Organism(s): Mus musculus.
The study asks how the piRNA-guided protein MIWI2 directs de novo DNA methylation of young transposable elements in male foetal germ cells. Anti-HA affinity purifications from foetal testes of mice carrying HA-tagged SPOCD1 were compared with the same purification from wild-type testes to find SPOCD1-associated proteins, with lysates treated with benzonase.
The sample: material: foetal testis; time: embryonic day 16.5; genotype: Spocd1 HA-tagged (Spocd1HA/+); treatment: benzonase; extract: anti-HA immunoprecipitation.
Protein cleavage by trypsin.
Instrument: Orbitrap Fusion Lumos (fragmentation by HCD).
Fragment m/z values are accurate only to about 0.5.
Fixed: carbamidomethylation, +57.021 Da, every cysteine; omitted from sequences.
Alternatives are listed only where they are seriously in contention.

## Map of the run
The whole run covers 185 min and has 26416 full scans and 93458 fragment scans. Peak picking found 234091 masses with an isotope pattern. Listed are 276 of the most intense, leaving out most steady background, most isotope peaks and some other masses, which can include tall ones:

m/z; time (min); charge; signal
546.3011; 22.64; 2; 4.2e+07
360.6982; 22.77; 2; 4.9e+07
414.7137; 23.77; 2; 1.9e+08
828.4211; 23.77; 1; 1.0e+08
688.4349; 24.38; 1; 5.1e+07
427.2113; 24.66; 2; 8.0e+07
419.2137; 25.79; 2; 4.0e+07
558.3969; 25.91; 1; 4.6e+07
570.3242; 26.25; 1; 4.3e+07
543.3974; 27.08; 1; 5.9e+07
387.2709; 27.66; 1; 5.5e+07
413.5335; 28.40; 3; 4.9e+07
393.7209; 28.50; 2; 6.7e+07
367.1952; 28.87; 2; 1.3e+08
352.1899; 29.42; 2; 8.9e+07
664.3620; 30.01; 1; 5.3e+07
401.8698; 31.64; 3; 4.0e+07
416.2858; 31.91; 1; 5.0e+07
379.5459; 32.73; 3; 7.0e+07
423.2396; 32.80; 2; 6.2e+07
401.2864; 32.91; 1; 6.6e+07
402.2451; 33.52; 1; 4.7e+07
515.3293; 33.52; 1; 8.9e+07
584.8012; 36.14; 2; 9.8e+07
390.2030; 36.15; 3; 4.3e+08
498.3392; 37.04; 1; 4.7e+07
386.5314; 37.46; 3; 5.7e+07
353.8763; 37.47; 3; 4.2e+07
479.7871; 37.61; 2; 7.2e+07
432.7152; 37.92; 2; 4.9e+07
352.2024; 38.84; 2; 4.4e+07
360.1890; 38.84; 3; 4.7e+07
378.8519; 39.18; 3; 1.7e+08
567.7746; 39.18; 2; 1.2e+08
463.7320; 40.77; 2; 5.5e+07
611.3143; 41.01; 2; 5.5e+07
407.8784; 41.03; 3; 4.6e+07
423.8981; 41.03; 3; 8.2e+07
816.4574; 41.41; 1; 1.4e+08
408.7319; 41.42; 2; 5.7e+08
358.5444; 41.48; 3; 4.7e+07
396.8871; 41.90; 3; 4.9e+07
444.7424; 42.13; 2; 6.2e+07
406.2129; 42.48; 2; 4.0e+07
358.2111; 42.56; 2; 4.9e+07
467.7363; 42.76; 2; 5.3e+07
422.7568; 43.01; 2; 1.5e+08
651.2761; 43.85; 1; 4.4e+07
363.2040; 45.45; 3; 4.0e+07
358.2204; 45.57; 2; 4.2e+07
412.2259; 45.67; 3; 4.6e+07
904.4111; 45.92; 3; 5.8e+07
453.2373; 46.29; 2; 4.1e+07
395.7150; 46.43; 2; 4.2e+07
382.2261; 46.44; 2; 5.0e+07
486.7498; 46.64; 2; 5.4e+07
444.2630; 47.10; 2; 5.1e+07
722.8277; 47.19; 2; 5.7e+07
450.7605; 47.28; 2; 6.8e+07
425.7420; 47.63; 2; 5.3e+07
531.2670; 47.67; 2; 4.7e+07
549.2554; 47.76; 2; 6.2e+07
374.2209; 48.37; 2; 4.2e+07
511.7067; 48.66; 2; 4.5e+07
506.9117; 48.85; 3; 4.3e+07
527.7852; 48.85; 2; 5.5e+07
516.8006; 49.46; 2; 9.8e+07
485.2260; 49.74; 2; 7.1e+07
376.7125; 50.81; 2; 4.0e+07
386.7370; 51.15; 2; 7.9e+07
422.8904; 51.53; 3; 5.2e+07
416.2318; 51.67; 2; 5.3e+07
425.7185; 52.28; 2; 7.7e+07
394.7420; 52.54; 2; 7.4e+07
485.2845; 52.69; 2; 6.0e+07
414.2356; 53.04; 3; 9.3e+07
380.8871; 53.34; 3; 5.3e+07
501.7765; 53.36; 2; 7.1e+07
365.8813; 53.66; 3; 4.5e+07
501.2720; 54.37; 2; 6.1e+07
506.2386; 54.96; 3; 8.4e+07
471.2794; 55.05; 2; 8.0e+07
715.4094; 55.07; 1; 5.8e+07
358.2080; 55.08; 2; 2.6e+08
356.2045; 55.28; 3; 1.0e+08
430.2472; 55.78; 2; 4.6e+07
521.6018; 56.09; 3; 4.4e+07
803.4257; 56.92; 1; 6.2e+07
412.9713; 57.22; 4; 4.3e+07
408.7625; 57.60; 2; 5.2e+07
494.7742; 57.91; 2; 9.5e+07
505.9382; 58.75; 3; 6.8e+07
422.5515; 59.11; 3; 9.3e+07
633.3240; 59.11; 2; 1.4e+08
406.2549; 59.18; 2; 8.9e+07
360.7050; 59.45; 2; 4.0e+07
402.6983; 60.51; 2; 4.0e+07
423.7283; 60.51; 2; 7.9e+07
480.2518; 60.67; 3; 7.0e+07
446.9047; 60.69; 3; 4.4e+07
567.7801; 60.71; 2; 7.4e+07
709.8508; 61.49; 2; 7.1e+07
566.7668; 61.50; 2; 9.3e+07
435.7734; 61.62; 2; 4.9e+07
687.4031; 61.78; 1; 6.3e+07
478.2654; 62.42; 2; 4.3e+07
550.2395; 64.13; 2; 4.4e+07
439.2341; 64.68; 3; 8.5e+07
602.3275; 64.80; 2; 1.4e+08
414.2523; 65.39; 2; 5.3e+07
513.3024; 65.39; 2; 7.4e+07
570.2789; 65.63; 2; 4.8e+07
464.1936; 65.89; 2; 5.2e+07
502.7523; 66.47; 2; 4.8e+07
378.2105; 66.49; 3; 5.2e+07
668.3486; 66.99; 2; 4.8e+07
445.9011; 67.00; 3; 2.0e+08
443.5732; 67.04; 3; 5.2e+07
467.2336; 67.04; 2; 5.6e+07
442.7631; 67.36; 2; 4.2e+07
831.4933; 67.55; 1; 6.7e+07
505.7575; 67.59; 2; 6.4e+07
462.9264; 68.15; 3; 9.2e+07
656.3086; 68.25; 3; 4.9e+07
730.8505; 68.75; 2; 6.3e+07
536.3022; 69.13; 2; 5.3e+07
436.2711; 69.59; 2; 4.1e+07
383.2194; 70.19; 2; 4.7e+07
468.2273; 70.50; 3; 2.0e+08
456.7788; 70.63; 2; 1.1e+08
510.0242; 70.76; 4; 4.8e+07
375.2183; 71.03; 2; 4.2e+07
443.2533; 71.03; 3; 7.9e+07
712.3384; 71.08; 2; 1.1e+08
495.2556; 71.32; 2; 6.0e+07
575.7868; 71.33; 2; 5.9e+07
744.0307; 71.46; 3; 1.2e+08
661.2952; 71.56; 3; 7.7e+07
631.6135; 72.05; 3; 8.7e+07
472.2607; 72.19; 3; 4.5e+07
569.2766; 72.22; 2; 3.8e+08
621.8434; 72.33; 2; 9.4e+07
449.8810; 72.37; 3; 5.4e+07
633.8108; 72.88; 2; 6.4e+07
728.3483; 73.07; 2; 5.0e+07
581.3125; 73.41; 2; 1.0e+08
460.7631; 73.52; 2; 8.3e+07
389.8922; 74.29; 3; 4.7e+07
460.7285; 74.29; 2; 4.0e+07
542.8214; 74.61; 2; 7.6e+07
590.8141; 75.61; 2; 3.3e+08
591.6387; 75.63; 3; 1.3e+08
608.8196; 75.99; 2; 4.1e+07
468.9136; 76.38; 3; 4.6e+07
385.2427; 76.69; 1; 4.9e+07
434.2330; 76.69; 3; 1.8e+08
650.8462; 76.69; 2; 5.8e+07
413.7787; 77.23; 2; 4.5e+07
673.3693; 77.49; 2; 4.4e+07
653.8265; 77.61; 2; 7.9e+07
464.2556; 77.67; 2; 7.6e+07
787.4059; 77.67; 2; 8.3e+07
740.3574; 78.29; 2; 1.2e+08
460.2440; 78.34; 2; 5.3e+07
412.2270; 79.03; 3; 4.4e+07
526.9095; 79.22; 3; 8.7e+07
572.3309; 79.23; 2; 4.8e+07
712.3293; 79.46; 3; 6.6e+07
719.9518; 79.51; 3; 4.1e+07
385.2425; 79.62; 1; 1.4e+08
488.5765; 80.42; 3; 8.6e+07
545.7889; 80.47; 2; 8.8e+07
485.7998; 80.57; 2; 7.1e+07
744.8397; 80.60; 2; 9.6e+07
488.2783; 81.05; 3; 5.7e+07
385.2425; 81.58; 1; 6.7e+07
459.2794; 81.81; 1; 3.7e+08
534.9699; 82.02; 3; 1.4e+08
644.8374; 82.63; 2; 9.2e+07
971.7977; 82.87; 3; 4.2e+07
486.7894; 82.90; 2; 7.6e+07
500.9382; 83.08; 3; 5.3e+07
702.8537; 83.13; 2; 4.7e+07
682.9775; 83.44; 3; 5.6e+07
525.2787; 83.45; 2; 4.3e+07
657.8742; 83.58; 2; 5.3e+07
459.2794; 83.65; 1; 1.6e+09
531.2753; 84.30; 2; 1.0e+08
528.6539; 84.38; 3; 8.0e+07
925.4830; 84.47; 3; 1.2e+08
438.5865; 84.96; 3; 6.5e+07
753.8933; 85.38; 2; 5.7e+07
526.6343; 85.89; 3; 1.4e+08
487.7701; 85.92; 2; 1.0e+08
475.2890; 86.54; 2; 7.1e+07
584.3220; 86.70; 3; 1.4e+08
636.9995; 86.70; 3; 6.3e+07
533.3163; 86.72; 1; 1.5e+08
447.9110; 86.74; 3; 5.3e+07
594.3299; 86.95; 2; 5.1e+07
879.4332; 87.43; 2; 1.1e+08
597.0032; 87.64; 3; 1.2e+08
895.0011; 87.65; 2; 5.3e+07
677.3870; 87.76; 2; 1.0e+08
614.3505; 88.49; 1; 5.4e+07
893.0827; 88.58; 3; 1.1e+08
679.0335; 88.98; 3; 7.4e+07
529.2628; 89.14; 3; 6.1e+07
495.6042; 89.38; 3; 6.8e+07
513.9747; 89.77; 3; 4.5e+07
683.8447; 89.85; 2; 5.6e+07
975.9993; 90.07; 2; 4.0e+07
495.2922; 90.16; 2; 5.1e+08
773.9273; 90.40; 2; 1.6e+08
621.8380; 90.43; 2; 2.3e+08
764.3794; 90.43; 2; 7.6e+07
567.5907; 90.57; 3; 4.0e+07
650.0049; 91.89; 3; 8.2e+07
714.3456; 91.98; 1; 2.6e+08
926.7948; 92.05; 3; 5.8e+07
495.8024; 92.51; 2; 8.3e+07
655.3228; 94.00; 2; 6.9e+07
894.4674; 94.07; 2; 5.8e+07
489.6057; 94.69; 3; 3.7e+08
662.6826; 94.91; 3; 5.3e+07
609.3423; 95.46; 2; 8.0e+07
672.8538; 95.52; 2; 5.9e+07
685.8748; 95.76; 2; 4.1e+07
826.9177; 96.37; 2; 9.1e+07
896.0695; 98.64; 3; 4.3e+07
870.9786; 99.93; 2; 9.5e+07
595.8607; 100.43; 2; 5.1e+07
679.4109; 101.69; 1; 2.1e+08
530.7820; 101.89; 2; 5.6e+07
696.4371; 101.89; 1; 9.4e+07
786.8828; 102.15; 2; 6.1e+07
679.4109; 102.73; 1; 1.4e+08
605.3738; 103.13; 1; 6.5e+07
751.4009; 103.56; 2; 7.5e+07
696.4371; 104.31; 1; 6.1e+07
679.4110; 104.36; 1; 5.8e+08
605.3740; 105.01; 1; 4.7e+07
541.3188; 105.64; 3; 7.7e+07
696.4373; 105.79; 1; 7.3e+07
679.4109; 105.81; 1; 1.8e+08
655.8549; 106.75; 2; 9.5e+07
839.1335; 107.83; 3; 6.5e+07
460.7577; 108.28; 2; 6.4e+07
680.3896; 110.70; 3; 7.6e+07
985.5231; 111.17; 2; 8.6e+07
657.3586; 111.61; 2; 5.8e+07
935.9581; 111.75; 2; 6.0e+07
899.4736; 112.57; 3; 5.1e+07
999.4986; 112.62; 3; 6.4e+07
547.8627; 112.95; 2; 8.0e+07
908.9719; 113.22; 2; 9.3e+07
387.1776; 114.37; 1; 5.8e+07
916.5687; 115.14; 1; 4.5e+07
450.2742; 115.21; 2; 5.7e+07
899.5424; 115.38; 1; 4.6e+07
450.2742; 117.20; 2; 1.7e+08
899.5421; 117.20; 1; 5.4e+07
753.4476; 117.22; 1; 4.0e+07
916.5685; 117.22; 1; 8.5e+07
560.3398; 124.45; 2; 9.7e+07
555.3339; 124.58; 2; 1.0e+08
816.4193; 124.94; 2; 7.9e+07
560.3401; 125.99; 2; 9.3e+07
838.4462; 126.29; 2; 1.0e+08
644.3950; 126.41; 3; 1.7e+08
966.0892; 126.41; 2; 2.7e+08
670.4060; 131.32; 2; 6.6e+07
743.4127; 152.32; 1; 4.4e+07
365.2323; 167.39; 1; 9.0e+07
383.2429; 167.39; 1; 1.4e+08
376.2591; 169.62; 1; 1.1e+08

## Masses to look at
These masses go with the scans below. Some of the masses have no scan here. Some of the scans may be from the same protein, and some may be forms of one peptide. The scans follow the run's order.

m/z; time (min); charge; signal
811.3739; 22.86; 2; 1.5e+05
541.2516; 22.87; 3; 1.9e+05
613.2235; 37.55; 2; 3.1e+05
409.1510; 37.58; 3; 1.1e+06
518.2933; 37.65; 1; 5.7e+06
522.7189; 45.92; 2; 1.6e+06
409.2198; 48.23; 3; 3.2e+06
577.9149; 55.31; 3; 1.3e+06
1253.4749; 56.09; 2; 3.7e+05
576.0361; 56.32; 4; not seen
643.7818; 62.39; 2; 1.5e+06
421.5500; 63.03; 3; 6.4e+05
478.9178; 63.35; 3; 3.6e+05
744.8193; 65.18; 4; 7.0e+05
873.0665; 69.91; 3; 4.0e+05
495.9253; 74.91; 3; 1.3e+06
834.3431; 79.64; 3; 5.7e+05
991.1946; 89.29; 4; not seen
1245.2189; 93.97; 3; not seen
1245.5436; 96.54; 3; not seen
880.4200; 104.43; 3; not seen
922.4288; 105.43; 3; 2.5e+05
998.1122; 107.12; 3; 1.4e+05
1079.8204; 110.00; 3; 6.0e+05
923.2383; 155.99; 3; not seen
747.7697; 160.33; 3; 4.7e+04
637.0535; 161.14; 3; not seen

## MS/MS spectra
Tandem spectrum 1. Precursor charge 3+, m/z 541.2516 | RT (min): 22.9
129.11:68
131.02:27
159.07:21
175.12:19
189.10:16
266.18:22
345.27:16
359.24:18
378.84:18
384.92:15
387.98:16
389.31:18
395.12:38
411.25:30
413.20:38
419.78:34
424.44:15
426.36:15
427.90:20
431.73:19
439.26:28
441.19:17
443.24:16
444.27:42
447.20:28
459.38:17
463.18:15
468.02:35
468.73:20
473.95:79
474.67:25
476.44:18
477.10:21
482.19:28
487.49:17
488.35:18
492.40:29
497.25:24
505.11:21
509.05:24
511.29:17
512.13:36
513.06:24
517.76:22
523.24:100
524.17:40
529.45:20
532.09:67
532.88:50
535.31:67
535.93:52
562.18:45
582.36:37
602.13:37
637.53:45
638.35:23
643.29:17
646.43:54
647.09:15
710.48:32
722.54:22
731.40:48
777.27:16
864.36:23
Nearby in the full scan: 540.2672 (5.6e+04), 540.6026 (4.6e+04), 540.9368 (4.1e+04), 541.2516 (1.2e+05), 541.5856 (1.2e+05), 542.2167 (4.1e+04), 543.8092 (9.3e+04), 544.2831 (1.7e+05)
Proposed peptides:
1. SDKQEEQSKDANSR | 99%
Source protein: Supervillin (Svil, Q8K4L3)
Assignments: 175.12 = y1, 359.24 = b6^2 or y3-NH3, 389.31 = y7^2, 441.19 = b4-H2O, 447.20 = y4, 459.38 = b4, 473.95 = y12^3, 517.76 = y9^2, 535.31 = precursor-H2O^3, 562.18 = y5, 582.36 = y10^2, 646.43 = y11^2, 710.48 = y12^2, 777.27 = y7

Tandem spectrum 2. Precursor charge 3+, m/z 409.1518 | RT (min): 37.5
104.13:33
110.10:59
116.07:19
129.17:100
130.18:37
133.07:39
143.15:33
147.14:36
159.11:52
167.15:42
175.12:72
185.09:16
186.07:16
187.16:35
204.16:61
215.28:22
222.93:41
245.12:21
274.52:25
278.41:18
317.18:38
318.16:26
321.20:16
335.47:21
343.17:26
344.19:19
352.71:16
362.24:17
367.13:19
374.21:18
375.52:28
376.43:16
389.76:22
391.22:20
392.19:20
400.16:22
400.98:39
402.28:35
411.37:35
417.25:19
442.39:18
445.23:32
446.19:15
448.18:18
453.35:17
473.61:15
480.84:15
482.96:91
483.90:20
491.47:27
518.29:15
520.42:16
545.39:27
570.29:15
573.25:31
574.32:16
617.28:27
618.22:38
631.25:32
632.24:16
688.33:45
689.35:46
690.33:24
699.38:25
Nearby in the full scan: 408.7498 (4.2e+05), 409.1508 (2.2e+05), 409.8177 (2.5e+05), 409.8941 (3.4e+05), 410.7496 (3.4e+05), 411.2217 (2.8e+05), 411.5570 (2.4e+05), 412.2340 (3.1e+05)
Proposed peptides:
1. CCHCCMLGK | 99%
Source protein: Fibulin-1 (Fbln1, Q08879)
Assignments: 104.13 = immonium M, 110.10 = immonium H, 129.17 = y1-H2O, 133.07 = a1, 147.14 = y1, 204.16 = y2, 317.18 = y3, 321.20 = b2, 389.76 = b5^2, 448.18 = y4, 453.35 = y7^2, 618.22 = b4

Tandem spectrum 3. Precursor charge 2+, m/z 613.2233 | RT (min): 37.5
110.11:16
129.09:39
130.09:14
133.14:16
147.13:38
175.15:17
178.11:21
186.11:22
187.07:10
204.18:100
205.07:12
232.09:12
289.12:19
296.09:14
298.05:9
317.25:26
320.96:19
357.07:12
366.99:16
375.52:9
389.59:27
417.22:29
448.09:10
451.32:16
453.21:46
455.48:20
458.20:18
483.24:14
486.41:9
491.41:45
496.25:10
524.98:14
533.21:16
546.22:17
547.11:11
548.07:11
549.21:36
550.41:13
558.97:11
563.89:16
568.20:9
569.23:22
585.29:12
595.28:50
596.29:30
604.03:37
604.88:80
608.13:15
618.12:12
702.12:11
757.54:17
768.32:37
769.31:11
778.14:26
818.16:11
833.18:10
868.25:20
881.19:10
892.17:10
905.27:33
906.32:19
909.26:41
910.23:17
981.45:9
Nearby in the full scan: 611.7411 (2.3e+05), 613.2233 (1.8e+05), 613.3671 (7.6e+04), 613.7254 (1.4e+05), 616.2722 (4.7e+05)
Same neutral mass as scan 2, at another charge and at about the same time. Shared peaks include scan 2's b2, b4, y1, y2, y3 and y7^2.
Proposed peptides:
1. CCHCCMLGK | 99%
Source protein: Fibulin-1 (Fbln1, Q08879)
Assignments: 110.11 = immonium H, 129.09 = y1-H2O, 133.14 = a1, 147.13 = y1, 186.11 = y2-H2O, 204.18 = y2, 317.25 = y3, 320.96 = b2, 453.21 = y7^2, 458.20 = b3, 533.21 = y8^2, 604.03 = precursor-H2O^2, 618.12 = b4, 768.32 = y6, 769.31 = y6 13C, 778.14 = b5, 881.19 = a6, 905.27 = y7, 906.32 = y7 13C, 909.26 = b6, 910.23 = b6 13C

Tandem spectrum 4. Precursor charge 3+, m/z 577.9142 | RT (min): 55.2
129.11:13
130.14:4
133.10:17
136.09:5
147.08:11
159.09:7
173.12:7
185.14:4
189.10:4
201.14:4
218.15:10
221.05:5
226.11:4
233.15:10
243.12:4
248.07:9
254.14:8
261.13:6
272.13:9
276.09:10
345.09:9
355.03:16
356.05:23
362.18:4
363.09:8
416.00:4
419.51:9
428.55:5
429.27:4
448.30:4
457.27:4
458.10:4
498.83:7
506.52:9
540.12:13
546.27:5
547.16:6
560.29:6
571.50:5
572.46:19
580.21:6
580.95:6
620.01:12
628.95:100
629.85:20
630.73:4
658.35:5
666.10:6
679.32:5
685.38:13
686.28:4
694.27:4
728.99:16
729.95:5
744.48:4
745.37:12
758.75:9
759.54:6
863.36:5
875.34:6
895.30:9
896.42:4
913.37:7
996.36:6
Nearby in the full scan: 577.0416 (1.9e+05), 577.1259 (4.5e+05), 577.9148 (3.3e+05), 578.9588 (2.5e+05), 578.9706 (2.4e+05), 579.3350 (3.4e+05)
Proposed peptides:
1. DCSLPYTSESKECR | 99%
Source protein: Fibulin-1 (Fbln1, Q08879)
Assignments: 136.09 = immonium Y, 248.07 = a2, 276.09 = b2, 345.09 = b3-H2O, 363.09 = b3, 419.51 = b7^2 or y10^3, 458.10 = b4-H2O, 498.83 = y8^2, 580.21 = y9^2, 620.01 = y10-H2O^2, 628.95 = y10^2, 679.32 = y5, 685.38 = y11^2, 728.99 = y12^2, 895.30 = y7, 896.42 = y7 13C, 996.36 = y8

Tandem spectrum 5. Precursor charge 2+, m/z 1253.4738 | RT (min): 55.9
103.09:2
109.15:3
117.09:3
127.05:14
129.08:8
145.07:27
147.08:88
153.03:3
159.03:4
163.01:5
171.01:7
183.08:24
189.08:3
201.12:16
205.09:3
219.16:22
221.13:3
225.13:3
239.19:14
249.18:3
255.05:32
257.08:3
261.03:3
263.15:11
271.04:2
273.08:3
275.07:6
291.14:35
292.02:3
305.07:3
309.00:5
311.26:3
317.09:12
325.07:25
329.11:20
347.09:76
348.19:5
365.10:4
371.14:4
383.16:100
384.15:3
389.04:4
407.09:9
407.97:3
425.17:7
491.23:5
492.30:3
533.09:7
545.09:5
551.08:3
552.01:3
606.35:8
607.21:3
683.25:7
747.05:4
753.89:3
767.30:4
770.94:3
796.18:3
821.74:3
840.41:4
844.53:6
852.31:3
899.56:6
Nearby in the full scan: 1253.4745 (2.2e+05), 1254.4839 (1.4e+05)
Proposed peptides: no peptide assigned

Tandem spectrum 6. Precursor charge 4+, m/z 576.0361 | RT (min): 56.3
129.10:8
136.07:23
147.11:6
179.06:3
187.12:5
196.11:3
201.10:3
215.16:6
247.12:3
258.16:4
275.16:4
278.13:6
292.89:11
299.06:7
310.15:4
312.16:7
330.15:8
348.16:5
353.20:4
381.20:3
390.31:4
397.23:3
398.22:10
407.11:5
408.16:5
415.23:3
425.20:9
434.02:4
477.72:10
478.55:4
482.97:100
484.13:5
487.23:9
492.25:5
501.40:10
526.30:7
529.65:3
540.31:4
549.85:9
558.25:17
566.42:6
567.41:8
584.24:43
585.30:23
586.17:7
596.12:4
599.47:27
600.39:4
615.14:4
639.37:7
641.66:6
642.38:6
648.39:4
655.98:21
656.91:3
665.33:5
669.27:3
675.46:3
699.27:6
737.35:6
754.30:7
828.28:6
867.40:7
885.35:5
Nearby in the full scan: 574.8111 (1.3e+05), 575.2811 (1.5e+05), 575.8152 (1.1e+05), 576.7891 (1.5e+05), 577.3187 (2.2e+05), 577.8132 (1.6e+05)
Proposed peptides:
1. KTEKEAAGEGPVLYEDPPDQK | 99%
Source protein: DNA repair nuclease/redox regulator APEX1 (Apex1, P28352)
Assignments: 136.07 = immonium Y, 147.11 = y1, 275.16 = y2, 292.89 = y5^2, 487.23 = y4 or b4, 501.40 = b10^2, 549.85 = b11^2, 567.41 = b16-H2O^3 or y5-NH3, 584.24 = y5, 599.47 = b12^2, 655.98 = b13^2, 669.27 = b6-H2O, 699.27 = y6, 737.35 = b14^2, 828.28 = y7

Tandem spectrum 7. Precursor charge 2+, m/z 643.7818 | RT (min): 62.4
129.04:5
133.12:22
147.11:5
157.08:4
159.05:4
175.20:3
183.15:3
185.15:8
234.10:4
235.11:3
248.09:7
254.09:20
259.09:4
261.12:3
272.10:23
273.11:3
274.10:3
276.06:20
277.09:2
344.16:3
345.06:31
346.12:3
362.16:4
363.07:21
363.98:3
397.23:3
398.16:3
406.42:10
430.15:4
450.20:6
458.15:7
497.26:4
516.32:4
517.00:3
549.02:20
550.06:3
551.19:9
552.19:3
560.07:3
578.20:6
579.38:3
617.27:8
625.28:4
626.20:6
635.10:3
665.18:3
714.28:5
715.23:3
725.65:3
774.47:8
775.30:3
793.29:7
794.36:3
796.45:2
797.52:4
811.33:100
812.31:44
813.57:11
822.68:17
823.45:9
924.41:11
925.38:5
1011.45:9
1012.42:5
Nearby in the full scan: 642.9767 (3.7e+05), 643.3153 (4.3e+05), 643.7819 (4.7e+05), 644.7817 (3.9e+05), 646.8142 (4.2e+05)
Compared with scan 4, the neutral mass is about 445.17 Da lighter. Recurring here: that scan's b2. Shifted by that mass, divided by the ion's charge: scan 4's y5 to 234.10 (y2 here), y7 to 450.20 (y4 here), y8 to 551.19 (y5 here), y10^2 to 406.42 (y7^2 here).
Proposed peptides:
1. DCSLPYTSESK | 95%
Source protein: Fibulin-1 (Fbln1, Q08879)
Assignments: 129.04 = y1-H2O, 147.11 = y1, 234.10 = y2, 248.09 = a2, 276.06 = b2, 345.06 = b3-H2O, 363.07 = b3 or y3, 406.42 = y7^2, 450.20 = y4, 458.15 = b4-H2O, 551.19 = y5, 552.19 = y5 13C, 714.28 = y6, 715.23 = y6 13C, 793.29 = y7-H2O, 811.33 = y7, 812.31 = y7 13C, 924.41 = y8, 925.38 = y8 13C, 1011.45 = y9, 1012.42 = y9 13C

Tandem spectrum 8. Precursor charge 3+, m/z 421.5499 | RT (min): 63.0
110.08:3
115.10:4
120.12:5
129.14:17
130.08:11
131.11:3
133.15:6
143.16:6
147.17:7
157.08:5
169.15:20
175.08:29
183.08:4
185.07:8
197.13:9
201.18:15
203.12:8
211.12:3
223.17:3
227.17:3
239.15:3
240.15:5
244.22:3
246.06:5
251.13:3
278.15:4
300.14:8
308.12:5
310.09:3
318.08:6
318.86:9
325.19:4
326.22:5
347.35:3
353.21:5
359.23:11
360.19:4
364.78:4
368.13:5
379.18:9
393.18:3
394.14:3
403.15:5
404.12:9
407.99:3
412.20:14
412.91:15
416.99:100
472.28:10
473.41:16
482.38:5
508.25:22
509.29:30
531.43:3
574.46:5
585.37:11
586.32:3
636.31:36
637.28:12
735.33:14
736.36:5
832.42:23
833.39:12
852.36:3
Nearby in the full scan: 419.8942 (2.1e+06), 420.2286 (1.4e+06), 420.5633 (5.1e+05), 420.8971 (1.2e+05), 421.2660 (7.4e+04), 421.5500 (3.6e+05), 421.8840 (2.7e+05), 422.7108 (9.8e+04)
Proposed peptides:
1. DSDIPVKEGFR | 99%
Source protein: PHD finger protein 13 (Phf13, Q8K2W6)
Assignments: 120.12 = immonium F, 157.08 = y1-H2O, 175.08 = y1, 185.07 = b2-H2O, 203.12 = b2, 300.14 = b3-H2O, 318.08 = b3, 318.86 = y5^2, 359.23 = y6-H2O^2, 368.13 = y6^2, 379.18 = y3, 403.15 = a4, 416.99 = y7^2, 473.41 = y8^2, 508.25 = y4, 574.46 = y10^2, 636.31 = y5, 637.28 = y5 13C, 735.33 = y6, 736.36 = y6 13C, 832.42 = y7, 833.39 = y7 13C

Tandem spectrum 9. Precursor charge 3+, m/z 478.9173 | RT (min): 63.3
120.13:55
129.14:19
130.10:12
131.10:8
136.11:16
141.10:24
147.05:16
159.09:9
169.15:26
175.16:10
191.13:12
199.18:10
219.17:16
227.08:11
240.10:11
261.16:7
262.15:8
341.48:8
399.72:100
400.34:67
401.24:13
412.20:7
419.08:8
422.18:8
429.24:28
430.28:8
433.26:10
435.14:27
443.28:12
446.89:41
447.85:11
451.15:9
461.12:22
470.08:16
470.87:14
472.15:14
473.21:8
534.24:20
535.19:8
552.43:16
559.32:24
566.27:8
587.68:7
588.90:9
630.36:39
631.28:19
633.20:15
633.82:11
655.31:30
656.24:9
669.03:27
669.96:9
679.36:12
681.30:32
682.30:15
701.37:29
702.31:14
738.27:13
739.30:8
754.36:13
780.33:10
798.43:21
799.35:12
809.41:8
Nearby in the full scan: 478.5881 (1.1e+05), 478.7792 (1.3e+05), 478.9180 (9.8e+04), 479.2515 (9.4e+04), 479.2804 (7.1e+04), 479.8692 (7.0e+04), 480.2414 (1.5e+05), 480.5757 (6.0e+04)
Proposed peptides:
1. KSNVPEVFVCQK | 80%
Source protein: PHD finger protein 13 (Phf13, Q8K2W6), if the peptide is right
Assignments: 120.13 = immonium F, 147.05 = y1, 412.20 = b4-NH3, 429.24 = b4, 430.28 = b4 13C, 435.14 = y3, 451.15 = b8^2, 534.24 = y4, 535.19 = y4 13C, 655.31 = b6, 656.24 = b6 13C, 681.30 = y5, 682.30 = y5 13C, 754.36 = b7, 780.33 = y6

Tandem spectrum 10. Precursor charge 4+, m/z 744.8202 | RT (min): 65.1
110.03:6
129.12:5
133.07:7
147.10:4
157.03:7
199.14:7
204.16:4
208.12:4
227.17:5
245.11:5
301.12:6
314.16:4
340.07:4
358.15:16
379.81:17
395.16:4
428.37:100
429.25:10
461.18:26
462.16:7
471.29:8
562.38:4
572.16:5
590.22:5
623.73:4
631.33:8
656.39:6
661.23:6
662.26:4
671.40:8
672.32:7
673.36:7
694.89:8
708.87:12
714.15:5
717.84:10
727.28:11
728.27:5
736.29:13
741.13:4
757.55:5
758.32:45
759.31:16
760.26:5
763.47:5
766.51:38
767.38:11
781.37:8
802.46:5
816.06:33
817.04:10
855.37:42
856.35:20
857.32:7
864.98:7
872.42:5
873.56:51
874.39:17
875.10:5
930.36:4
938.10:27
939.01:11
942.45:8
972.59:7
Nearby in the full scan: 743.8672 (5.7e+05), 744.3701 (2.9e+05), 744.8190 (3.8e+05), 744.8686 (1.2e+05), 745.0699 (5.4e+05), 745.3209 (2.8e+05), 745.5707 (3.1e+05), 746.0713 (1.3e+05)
Proposed peptides:
1. GYHLNEEGTRCVDVDECSPPAEPCGK | 99%
Source protein: Fibulin-1 (Fbln1, Q08879)
Assignments: 110.03 = immonium H, 129.12 = y1-H2O, 147.10 = y1, 204.16 = y2, 358.15 = b3, 379.81 = y7^2, 428.37 = y8^2, 461.18 = y4, 462.16 = y4 13C, 471.29 = b4, 590.22 = y5, 661.23 = y6, 708.87 = b12^2, 758.32 = y7, 759.31 = y7 13C, 766.51 = b13^2, 816.06 = b14^2, 855.37 = y8, 856.35 = y8 13C, 873.56 = b15^2, 938.10 = b16^2, 942.45 = y9

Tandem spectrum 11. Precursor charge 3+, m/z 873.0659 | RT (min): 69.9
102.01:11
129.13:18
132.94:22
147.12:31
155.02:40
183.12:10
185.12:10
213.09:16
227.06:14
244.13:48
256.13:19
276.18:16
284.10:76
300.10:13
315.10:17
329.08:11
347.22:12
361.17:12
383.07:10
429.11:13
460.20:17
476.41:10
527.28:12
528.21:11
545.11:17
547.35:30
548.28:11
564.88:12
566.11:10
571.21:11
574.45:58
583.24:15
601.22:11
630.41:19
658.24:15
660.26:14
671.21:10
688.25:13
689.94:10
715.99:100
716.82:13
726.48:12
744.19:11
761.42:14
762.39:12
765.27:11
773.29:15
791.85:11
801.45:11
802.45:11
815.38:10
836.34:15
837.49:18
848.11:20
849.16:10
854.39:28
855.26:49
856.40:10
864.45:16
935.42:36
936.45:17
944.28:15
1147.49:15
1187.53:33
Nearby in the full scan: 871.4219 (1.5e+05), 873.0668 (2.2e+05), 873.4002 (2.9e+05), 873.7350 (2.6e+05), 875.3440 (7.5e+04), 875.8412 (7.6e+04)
Proposed peptides:
1. DQANEGRESAEPGEPDSSTLSLAEK | 99%
Source protein: Supervillin (Svil, Q8K4L3)
Assignments: 129.13 = y1-H2O, 147.12 = y1, 227.06 = b2-NH3, 244.13 = b2, 276.18 = y2, 315.10 = b3, 347.22 = y3, 429.11 = b4, 460.20 = y4, 547.35 = y5, 548.28 = y5 13C, 574.45 = y11^2, 660.26 = y6, 671.21 = b13^2, 715.99 = y14^2, 761.42 = y7, 935.42 = y9, 936.45 = y9 13C, 1147.49 = y11, 1187.53 = b11 or y23^2

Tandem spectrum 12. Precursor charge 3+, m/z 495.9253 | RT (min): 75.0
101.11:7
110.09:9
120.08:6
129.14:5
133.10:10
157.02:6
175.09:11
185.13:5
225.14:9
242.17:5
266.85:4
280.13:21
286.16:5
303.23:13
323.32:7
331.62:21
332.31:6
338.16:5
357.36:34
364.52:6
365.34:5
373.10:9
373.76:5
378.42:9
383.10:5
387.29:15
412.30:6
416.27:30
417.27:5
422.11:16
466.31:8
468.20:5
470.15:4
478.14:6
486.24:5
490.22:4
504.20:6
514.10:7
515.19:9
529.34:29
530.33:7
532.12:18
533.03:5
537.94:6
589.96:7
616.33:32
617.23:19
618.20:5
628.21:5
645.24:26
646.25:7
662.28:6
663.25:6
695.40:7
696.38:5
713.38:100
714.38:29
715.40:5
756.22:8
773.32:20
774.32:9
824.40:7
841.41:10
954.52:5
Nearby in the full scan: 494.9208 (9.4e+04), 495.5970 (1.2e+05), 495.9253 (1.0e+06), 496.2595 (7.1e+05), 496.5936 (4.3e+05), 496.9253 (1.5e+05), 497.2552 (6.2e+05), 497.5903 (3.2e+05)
Proposed peptides:
1. CFSHLQPSLLQR | 99%
Source protein: PHD finger protein 13 (Phf13, Q8K2W6)
Assignments: 110.09 = immonium H, 120.08 = immonium F, 133.10 = a1, 175.09 = y1, 280.13 = a2, 286.16 = y2-NH3, 303.23 = y2, 357.36 = y6^2, 378.42 = b6-H2O^2, 387.29 = b6^2, 416.27 = y3, 417.27 = y3 13C, 504.20 = a4, 515.19 = b4-NH3, 529.34 = y4, 530.33 = y4 13C, 532.12 = b4, 533.03 = b4 13C, 589.96 = y10^2, 616.33 = y5, 645.24 = b5, 646.25 = b5 13C, 695.40 = y6-H2O, 713.38 = y6, 714.38 = y6 13C, 773.32 = b6, 774.32 = b6 13C, 824.40 = y7-NH3, 841.41 = y7, 954.52 = y8

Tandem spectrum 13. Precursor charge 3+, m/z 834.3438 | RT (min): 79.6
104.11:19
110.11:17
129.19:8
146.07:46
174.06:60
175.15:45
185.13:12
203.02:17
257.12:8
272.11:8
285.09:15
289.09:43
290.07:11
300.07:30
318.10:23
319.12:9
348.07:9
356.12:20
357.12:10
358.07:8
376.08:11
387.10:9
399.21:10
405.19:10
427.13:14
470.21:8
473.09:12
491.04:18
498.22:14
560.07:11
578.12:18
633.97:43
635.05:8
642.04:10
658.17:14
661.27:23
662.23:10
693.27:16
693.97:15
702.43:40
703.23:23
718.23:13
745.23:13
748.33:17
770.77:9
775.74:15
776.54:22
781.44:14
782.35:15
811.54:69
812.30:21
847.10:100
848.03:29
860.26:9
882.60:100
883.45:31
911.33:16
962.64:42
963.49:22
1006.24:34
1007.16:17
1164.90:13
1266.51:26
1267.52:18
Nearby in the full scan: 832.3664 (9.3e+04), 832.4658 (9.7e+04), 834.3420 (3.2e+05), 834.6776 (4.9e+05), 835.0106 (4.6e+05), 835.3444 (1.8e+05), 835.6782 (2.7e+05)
Proposed peptides:
1. [+42.0106]-MDSDSCAAAFHPEEYSPTCKR | 99%
Source protein: PHD finger protein 13 (Phf13, Q8K2W6)
Assignments: 104.11 = immonium M, 110.11 = immonium H, 146.07 = a1, 174.06 = b1, 289.09 = b2, 348.07 = a3, 376.08 = b3, 473.09 = b4-H2O, 491.04 = b4, 560.07 = b5-H2O, 578.12 = b5, 633.97 = y10^2, 642.04 = y16^3, 661.27 = y5, 662.23 = y5 13C, 693.27 = y11-H2O^2, 702.43 = y11^2, 748.33 = y6, 775.74 = y12^2, 811.54 = y13^2, 847.10 = y14^2, 882.60 = y15^2, 911.33 = y7, 962.64 = y16^2, 1006.24 = y17^2, 1164.90 = y20^2, 1266.51 = y10, 1267.52 = y10 13C

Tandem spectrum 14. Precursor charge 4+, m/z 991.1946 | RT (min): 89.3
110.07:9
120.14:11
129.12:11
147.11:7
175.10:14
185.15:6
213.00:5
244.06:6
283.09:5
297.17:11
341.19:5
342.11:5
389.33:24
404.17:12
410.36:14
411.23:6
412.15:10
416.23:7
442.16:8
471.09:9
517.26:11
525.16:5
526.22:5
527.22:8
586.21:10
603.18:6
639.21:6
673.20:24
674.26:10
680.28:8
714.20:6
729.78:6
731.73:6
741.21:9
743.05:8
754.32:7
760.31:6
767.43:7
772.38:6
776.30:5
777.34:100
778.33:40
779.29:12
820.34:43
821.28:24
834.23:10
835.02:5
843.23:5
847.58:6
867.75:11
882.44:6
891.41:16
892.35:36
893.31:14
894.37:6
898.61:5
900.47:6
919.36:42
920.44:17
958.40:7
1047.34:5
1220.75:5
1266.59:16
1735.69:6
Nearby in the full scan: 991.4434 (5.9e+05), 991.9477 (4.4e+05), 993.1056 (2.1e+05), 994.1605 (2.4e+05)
Proposed peptides:
1. ARENSDFVQGN[+0.9840]GADLQDPAKIPDEEDQEDPYLNDR | 95%
Source protein: Fibulin-1 (Fbln1, Q08879)
Assignments: 120.14 = immonium F, 175.10 = y1, 389.33 = y6^2, 404.17 = y3, 471.09 = b4, 517.26 = y4, 673.20 = b6, 680.28 = y5, 731.73 = b14^2, 760.31 = y6-NH3, 777.34 = y6, 778.33 = y6 13C, 820.34 = b7, 821.28 = b7 13C, 834.23 = y21^3, 867.75 = y14^2, 891.41 = a8, 892.35 = y7, 893.31 = y7 13C, 919.36 = b8, 920.44 = b8 13C, 958.40 = b18^2, 1047.34 = b9, 1220.75 = b23^2

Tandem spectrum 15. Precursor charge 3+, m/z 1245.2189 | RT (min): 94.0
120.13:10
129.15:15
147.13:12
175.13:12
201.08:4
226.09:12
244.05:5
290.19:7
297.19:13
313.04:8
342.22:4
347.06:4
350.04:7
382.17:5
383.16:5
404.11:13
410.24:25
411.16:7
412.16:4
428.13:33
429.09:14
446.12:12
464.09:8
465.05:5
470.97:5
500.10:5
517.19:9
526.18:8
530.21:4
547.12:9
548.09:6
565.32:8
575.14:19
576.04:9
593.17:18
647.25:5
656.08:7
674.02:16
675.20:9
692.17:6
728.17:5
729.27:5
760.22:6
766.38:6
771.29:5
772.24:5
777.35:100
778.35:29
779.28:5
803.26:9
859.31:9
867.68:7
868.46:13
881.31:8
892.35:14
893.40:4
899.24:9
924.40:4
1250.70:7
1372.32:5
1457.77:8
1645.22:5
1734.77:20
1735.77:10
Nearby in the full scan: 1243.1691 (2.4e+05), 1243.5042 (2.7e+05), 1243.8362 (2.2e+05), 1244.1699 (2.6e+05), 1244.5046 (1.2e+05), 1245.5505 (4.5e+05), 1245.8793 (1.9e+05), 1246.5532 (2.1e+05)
Compared with scan 14, this peptide measures about 228.11 Da lighter. The peaks in common include that scan's y1, y3, y4, y6 and y7.
Proposed peptides:
1. ENSDFVQGNGADLQDPAKIPDEEDQEDPYLNDR | 99%
Source protein: Fibulin-1 (Fbln1, Q08879)
Assignments: 120.13 = immonium F, 175.13 = y1, 226.09 = b2-H2O, 244.05 = b2, 290.19 = y2, 297.19 = b5^2, 313.04 = b3-H2O, 404.11 = y3, 428.13 = b4-H2O, 446.12 = b4, 517.19 = y4, 575.14 = b5-H2O, 576.04 = b5-H2O 13C, 593.17 = b5, 692.17 = b6, 760.22 = y6-NH3, 777.35 = y6, 778.35 = y6 13C, 803.26 = b7-NH3, 859.31 = b8-H2O, 892.35 = y7, 893.40 = y7 13C, 924.40 = y15^2, 1250.70 = y21^2, 1372.32 = y24^2, 1457.77 = y26^2, 1645.22 = y29^2, 1734.77 = y14, 1735.77 = y14 13C

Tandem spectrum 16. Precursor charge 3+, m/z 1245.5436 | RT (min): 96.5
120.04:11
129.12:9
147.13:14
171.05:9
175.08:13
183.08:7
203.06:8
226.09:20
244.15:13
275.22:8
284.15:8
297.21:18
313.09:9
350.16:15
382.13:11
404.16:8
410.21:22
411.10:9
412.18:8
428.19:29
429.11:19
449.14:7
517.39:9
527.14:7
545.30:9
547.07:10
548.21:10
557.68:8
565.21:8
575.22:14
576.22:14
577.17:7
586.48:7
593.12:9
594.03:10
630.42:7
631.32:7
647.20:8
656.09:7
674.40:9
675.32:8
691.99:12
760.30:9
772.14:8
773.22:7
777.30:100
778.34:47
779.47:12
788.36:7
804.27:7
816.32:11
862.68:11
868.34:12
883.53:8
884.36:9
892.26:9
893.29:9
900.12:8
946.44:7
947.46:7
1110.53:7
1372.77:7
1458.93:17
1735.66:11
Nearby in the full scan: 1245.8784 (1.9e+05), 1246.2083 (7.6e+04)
Compared with scan 15, the neutral mass is about 0.97 Da heavier. Shared peaks include that scan's b5, b5^2, y1, y3, y4, y6, y7 and y24^2.
Proposed peptides:
1. ENSDFVQGNGADLQDPAKIPDEEDQ[+0.9840]EDPYLNDR | 70%
Source protein: Fibulin-1 (Fbln1, Q08879), if the peptide is right
Assignments: 120.04 = immonium F, 175.08 = y1, 226.09 = b2-H2O, 244.15 = b2, 297.21 = b5^2, 313.09 = b3-H2O, 404.16 = y3, 428.19 = b4-H2O, 517.39 = y4, 565.21 = a5, 575.22 = b5-H2O, 593.12 = b5, 674.40 = b13^2 or b6-H2O, 760.30 = y6-NH3, 777.30 = y6, 778.34 = y6 13C, 868.34 = y14^2, 892.26 = y7, 1372.77 = y24^2, 1735.66 = y14

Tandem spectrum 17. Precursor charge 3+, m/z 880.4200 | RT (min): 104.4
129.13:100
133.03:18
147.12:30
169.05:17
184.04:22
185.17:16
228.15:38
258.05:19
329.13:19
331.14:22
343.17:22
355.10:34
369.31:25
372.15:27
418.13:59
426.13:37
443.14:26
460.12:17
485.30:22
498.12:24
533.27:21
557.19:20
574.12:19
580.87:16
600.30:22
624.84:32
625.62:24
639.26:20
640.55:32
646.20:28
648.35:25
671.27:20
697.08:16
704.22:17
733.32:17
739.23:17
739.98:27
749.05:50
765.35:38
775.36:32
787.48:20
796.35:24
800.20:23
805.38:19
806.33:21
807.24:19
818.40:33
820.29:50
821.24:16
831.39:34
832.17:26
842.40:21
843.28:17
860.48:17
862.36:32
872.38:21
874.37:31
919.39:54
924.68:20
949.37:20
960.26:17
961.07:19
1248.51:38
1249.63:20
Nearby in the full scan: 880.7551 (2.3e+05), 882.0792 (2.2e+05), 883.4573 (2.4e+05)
Proposed peptides:
1. NPCAMFASGEVKVPVGDSFLDSPSK | 99%
Source protein: Supervillin (Svil, Q8K4L3)
Assignments: 129.13 = y1-H2O, 147.12 = y1, 184.04 = a2, 331.14 = y3, 355.10 = b3-NH3, 372.15 = b3, 418.13 = y4, 426.13 = b4-NH3, 443.14 = b4, 533.27 = y5, 557.19 = b5-NH3, 574.12 = b5, 624.84 = y12^2, 640.55 = y19^3, 646.20 = y6, 704.22 = b6-NH3, 733.32 = y21^3, 862.36 = b8-NH3 or y8-H2O, 874.37 = precursor-H2O^3, 919.39 = b9-NH3, 924.68 = y18^2, 960.26 = y19^2, 1248.51 = y12, 1249.63 = y12 13C

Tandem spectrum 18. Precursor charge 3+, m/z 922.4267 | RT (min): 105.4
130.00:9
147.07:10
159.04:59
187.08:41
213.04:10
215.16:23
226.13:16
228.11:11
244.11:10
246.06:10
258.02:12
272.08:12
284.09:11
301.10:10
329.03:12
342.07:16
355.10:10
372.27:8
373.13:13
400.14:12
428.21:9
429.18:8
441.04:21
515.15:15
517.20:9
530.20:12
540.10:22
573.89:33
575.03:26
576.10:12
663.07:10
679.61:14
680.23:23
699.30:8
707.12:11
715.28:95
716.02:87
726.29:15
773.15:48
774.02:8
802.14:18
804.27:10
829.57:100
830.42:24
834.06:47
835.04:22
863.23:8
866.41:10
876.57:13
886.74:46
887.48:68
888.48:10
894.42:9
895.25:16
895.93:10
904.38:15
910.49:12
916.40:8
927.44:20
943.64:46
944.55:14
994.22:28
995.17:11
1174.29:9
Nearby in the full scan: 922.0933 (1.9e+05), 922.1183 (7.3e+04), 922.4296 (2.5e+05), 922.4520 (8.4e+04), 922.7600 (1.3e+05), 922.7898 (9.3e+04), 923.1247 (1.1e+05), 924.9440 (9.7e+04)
Proposed peptides: no peptide assigned

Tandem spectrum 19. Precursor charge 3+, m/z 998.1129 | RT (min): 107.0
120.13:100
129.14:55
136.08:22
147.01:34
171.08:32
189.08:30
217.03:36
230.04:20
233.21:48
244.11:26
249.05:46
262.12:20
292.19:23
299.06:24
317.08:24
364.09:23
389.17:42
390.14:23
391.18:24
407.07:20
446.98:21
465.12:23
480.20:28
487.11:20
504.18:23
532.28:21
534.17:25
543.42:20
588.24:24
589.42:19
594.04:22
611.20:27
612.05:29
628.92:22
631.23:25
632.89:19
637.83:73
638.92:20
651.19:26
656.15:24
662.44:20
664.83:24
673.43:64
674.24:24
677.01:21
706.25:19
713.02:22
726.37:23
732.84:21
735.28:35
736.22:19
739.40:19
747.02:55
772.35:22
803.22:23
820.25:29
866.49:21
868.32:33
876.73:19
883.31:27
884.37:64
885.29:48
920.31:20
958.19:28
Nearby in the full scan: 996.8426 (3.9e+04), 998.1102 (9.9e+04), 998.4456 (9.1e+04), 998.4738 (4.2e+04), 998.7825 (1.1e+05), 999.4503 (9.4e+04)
Proposed peptides:
1. STQYMKEYQDAFLFNELKGETM[+15.9949]DTS | 99%
Source protein: RuvB-like 2 (Ruvbl2, Q9WTM5)
Assignments: 120.13 = immonium F, 136.08 = immonium Y, 171.08 = b2-H2O, 189.08 = b2, 317.08 = b3, 480.20 = b4, 611.20 = b5, 637.83 = b10^2, 673.43 = b11^2, 739.40 = b6, 747.02 = b12^2, 868.32 = b7, 884.37 = y8

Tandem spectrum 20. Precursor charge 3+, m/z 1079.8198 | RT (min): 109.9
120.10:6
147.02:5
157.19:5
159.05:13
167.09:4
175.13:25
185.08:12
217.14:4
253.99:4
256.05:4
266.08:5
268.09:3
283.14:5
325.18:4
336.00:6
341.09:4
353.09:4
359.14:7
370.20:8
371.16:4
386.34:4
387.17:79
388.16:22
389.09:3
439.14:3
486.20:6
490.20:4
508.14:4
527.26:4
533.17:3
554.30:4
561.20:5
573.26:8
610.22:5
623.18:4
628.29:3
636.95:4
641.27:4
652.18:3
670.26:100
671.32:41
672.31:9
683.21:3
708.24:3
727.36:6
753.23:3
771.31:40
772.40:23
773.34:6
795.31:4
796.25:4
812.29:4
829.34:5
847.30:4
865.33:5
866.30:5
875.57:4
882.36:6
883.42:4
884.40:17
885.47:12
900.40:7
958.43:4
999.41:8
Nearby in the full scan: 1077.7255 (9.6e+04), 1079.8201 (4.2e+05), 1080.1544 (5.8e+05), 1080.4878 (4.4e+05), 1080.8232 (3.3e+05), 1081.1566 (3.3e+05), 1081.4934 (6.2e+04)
Proposed peptides:
1. SSPSPANSTAGTIDSDGWDTGFSDITPSVPDR | 90%
Source protein: PHD finger protein 13 (Phf13, Q8K2W6)
Assignments: 120.10 = immonium F, 147.02 = a2, 159.05 = immonium W, 175.13 = y1, 185.08 = y3-H2O^2, 341.09 = b4-H2O, 359.14 = b4, 370.20 = y3-NH3, 387.17 = y3, 388.16 = y3 13C, 486.20 = y4, 527.26 = b6, 573.26 = y5, 641.27 = b7, 670.26 = y6, 671.32 = y6 13C, 771.31 = y7, 772.40 = y7 13C, 812.29 = b9-NH3, 829.34 = b9, 882.36 = b10-H2O, 884.40 = y8, 885.47 = y8 13C, 900.40 = b10, 999.41 = y9

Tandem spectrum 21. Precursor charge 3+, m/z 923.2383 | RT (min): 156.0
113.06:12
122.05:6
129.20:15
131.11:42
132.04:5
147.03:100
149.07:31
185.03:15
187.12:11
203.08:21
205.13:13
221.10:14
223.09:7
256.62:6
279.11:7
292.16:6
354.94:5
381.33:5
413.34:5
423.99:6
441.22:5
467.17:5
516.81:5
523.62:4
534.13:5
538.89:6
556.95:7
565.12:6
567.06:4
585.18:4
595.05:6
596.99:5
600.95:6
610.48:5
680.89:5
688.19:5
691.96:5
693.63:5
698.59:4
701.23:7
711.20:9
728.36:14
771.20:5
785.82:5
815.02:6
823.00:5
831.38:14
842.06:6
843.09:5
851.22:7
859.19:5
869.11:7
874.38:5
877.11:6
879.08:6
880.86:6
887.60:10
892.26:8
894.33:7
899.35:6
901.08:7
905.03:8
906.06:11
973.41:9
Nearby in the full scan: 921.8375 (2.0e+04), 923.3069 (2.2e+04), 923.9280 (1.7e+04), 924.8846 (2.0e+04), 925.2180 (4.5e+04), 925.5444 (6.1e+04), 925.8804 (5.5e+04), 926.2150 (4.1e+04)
Proposed peptides: none found

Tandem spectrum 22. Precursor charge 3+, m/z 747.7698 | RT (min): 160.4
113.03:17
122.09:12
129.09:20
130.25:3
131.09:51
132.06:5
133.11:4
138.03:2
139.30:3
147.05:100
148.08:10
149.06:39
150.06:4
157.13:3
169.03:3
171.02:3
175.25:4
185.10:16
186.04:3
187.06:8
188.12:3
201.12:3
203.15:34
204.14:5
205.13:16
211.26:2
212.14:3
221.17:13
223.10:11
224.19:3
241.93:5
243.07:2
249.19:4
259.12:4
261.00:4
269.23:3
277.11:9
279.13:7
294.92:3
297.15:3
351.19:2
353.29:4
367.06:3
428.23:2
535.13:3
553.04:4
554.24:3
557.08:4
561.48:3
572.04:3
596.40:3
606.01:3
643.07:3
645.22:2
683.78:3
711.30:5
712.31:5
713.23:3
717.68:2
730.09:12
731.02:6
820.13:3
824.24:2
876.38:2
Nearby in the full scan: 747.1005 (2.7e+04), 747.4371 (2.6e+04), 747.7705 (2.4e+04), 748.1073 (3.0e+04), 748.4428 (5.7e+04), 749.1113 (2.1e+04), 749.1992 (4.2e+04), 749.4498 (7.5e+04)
Proposed peptides: unknown

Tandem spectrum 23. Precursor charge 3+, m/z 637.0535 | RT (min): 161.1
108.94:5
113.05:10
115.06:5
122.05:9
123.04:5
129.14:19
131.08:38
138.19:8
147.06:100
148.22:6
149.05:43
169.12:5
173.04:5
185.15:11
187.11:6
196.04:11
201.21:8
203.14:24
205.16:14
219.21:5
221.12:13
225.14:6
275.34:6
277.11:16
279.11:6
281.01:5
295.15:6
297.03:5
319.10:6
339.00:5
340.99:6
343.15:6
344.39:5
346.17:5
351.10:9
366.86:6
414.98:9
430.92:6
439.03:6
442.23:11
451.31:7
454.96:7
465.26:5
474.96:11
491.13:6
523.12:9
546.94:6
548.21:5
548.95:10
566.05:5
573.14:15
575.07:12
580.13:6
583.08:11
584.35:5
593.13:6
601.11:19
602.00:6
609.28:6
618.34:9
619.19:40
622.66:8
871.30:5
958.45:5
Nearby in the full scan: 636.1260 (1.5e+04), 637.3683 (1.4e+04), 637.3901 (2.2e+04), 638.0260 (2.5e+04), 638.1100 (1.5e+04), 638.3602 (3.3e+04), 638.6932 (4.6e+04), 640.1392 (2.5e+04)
Proposed peptides: unassigned

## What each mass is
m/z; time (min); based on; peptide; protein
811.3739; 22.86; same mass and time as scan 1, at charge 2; SDKQEEQSKDANSR; Svil
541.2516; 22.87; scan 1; SDKQEEQSKDANSR; Svil
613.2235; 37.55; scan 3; CCHCCMLGK; Fbln1
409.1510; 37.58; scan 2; CCHCCMLGK; Fbln1
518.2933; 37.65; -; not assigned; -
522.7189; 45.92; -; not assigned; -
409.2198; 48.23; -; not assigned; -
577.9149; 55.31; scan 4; DCSLPYTSESKECR; Fbln1
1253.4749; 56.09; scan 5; not assigned; -
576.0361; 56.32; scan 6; KTEKEAAGEGPVLYEDPPDQK; Apex1
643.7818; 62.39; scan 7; DCSLPYTSESK; Fbln1
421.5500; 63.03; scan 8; DSDIPVKEGFR; Phf13
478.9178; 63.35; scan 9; KSNVPEVFVCQK (uncertain); Phf13, if the peptide is right
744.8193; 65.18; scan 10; GYHLNEEGTRCVDVDECSPPAEPCGK; Fbln1
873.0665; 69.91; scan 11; DQANEGRESAEPGEPDSSTLSLAEK; Svil
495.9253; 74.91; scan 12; CFSHLQPSLLQR; Phf13
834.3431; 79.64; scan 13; [+42.0106]-MDSDSCAAAFHPEEYSPTCKR; Phf13
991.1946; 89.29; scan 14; ARENSDFVQGN[+0.9840]GADLQDPAKIPDEEDQEDPYLNDR; Fbln1
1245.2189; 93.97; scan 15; ENSDFVQGNGADLQDPAKIPDEEDQEDPYLNDR; Fbln1
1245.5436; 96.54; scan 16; ENSDFVQGNGADLQDPAKIPDEEDQ[+0.9840]EDPYLNDR (uncertain); Fbln1, if the peptide is right
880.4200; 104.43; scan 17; NPCAMFASGEVKVPVGDSFLDSPSK; Svil
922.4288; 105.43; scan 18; not assigned; -
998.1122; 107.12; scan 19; STQYMKEYQDAFLFNELKGETM[+15.9949]DTS; Ruvbl2
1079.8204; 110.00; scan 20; SSPSPANSTAGTIDSDGWDTGFSDITPSVPDR; Phf13
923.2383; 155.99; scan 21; not assigned; -
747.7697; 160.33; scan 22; not assigned; -
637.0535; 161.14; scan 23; not assigned; -

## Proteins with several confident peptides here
- Scans 1, 11 and 17: 3 peptides of Supervillin (Svil, Q8K4L3). These scans cover residues 147-160, 753-777 and 1056-1080 of its 2170 residues.
- Scans 2, 3, 4, 7, 10, 14 and 15: 6 peptides of Fibulin-1 (Fbln1, Q08879). These scans cover residues 49-62, 109-117, 147-181 and 346-371 of its 705 residues. Scan 16 may belong here too.
- Scans 8, 12, 13 and 20: 4 peptides of PHD finger protein 13 (Phf13, Q8K2W6). These scans cover residues 1-21, 53-96 and 122-132 of its 296 residues. Scan 9 may belong here too.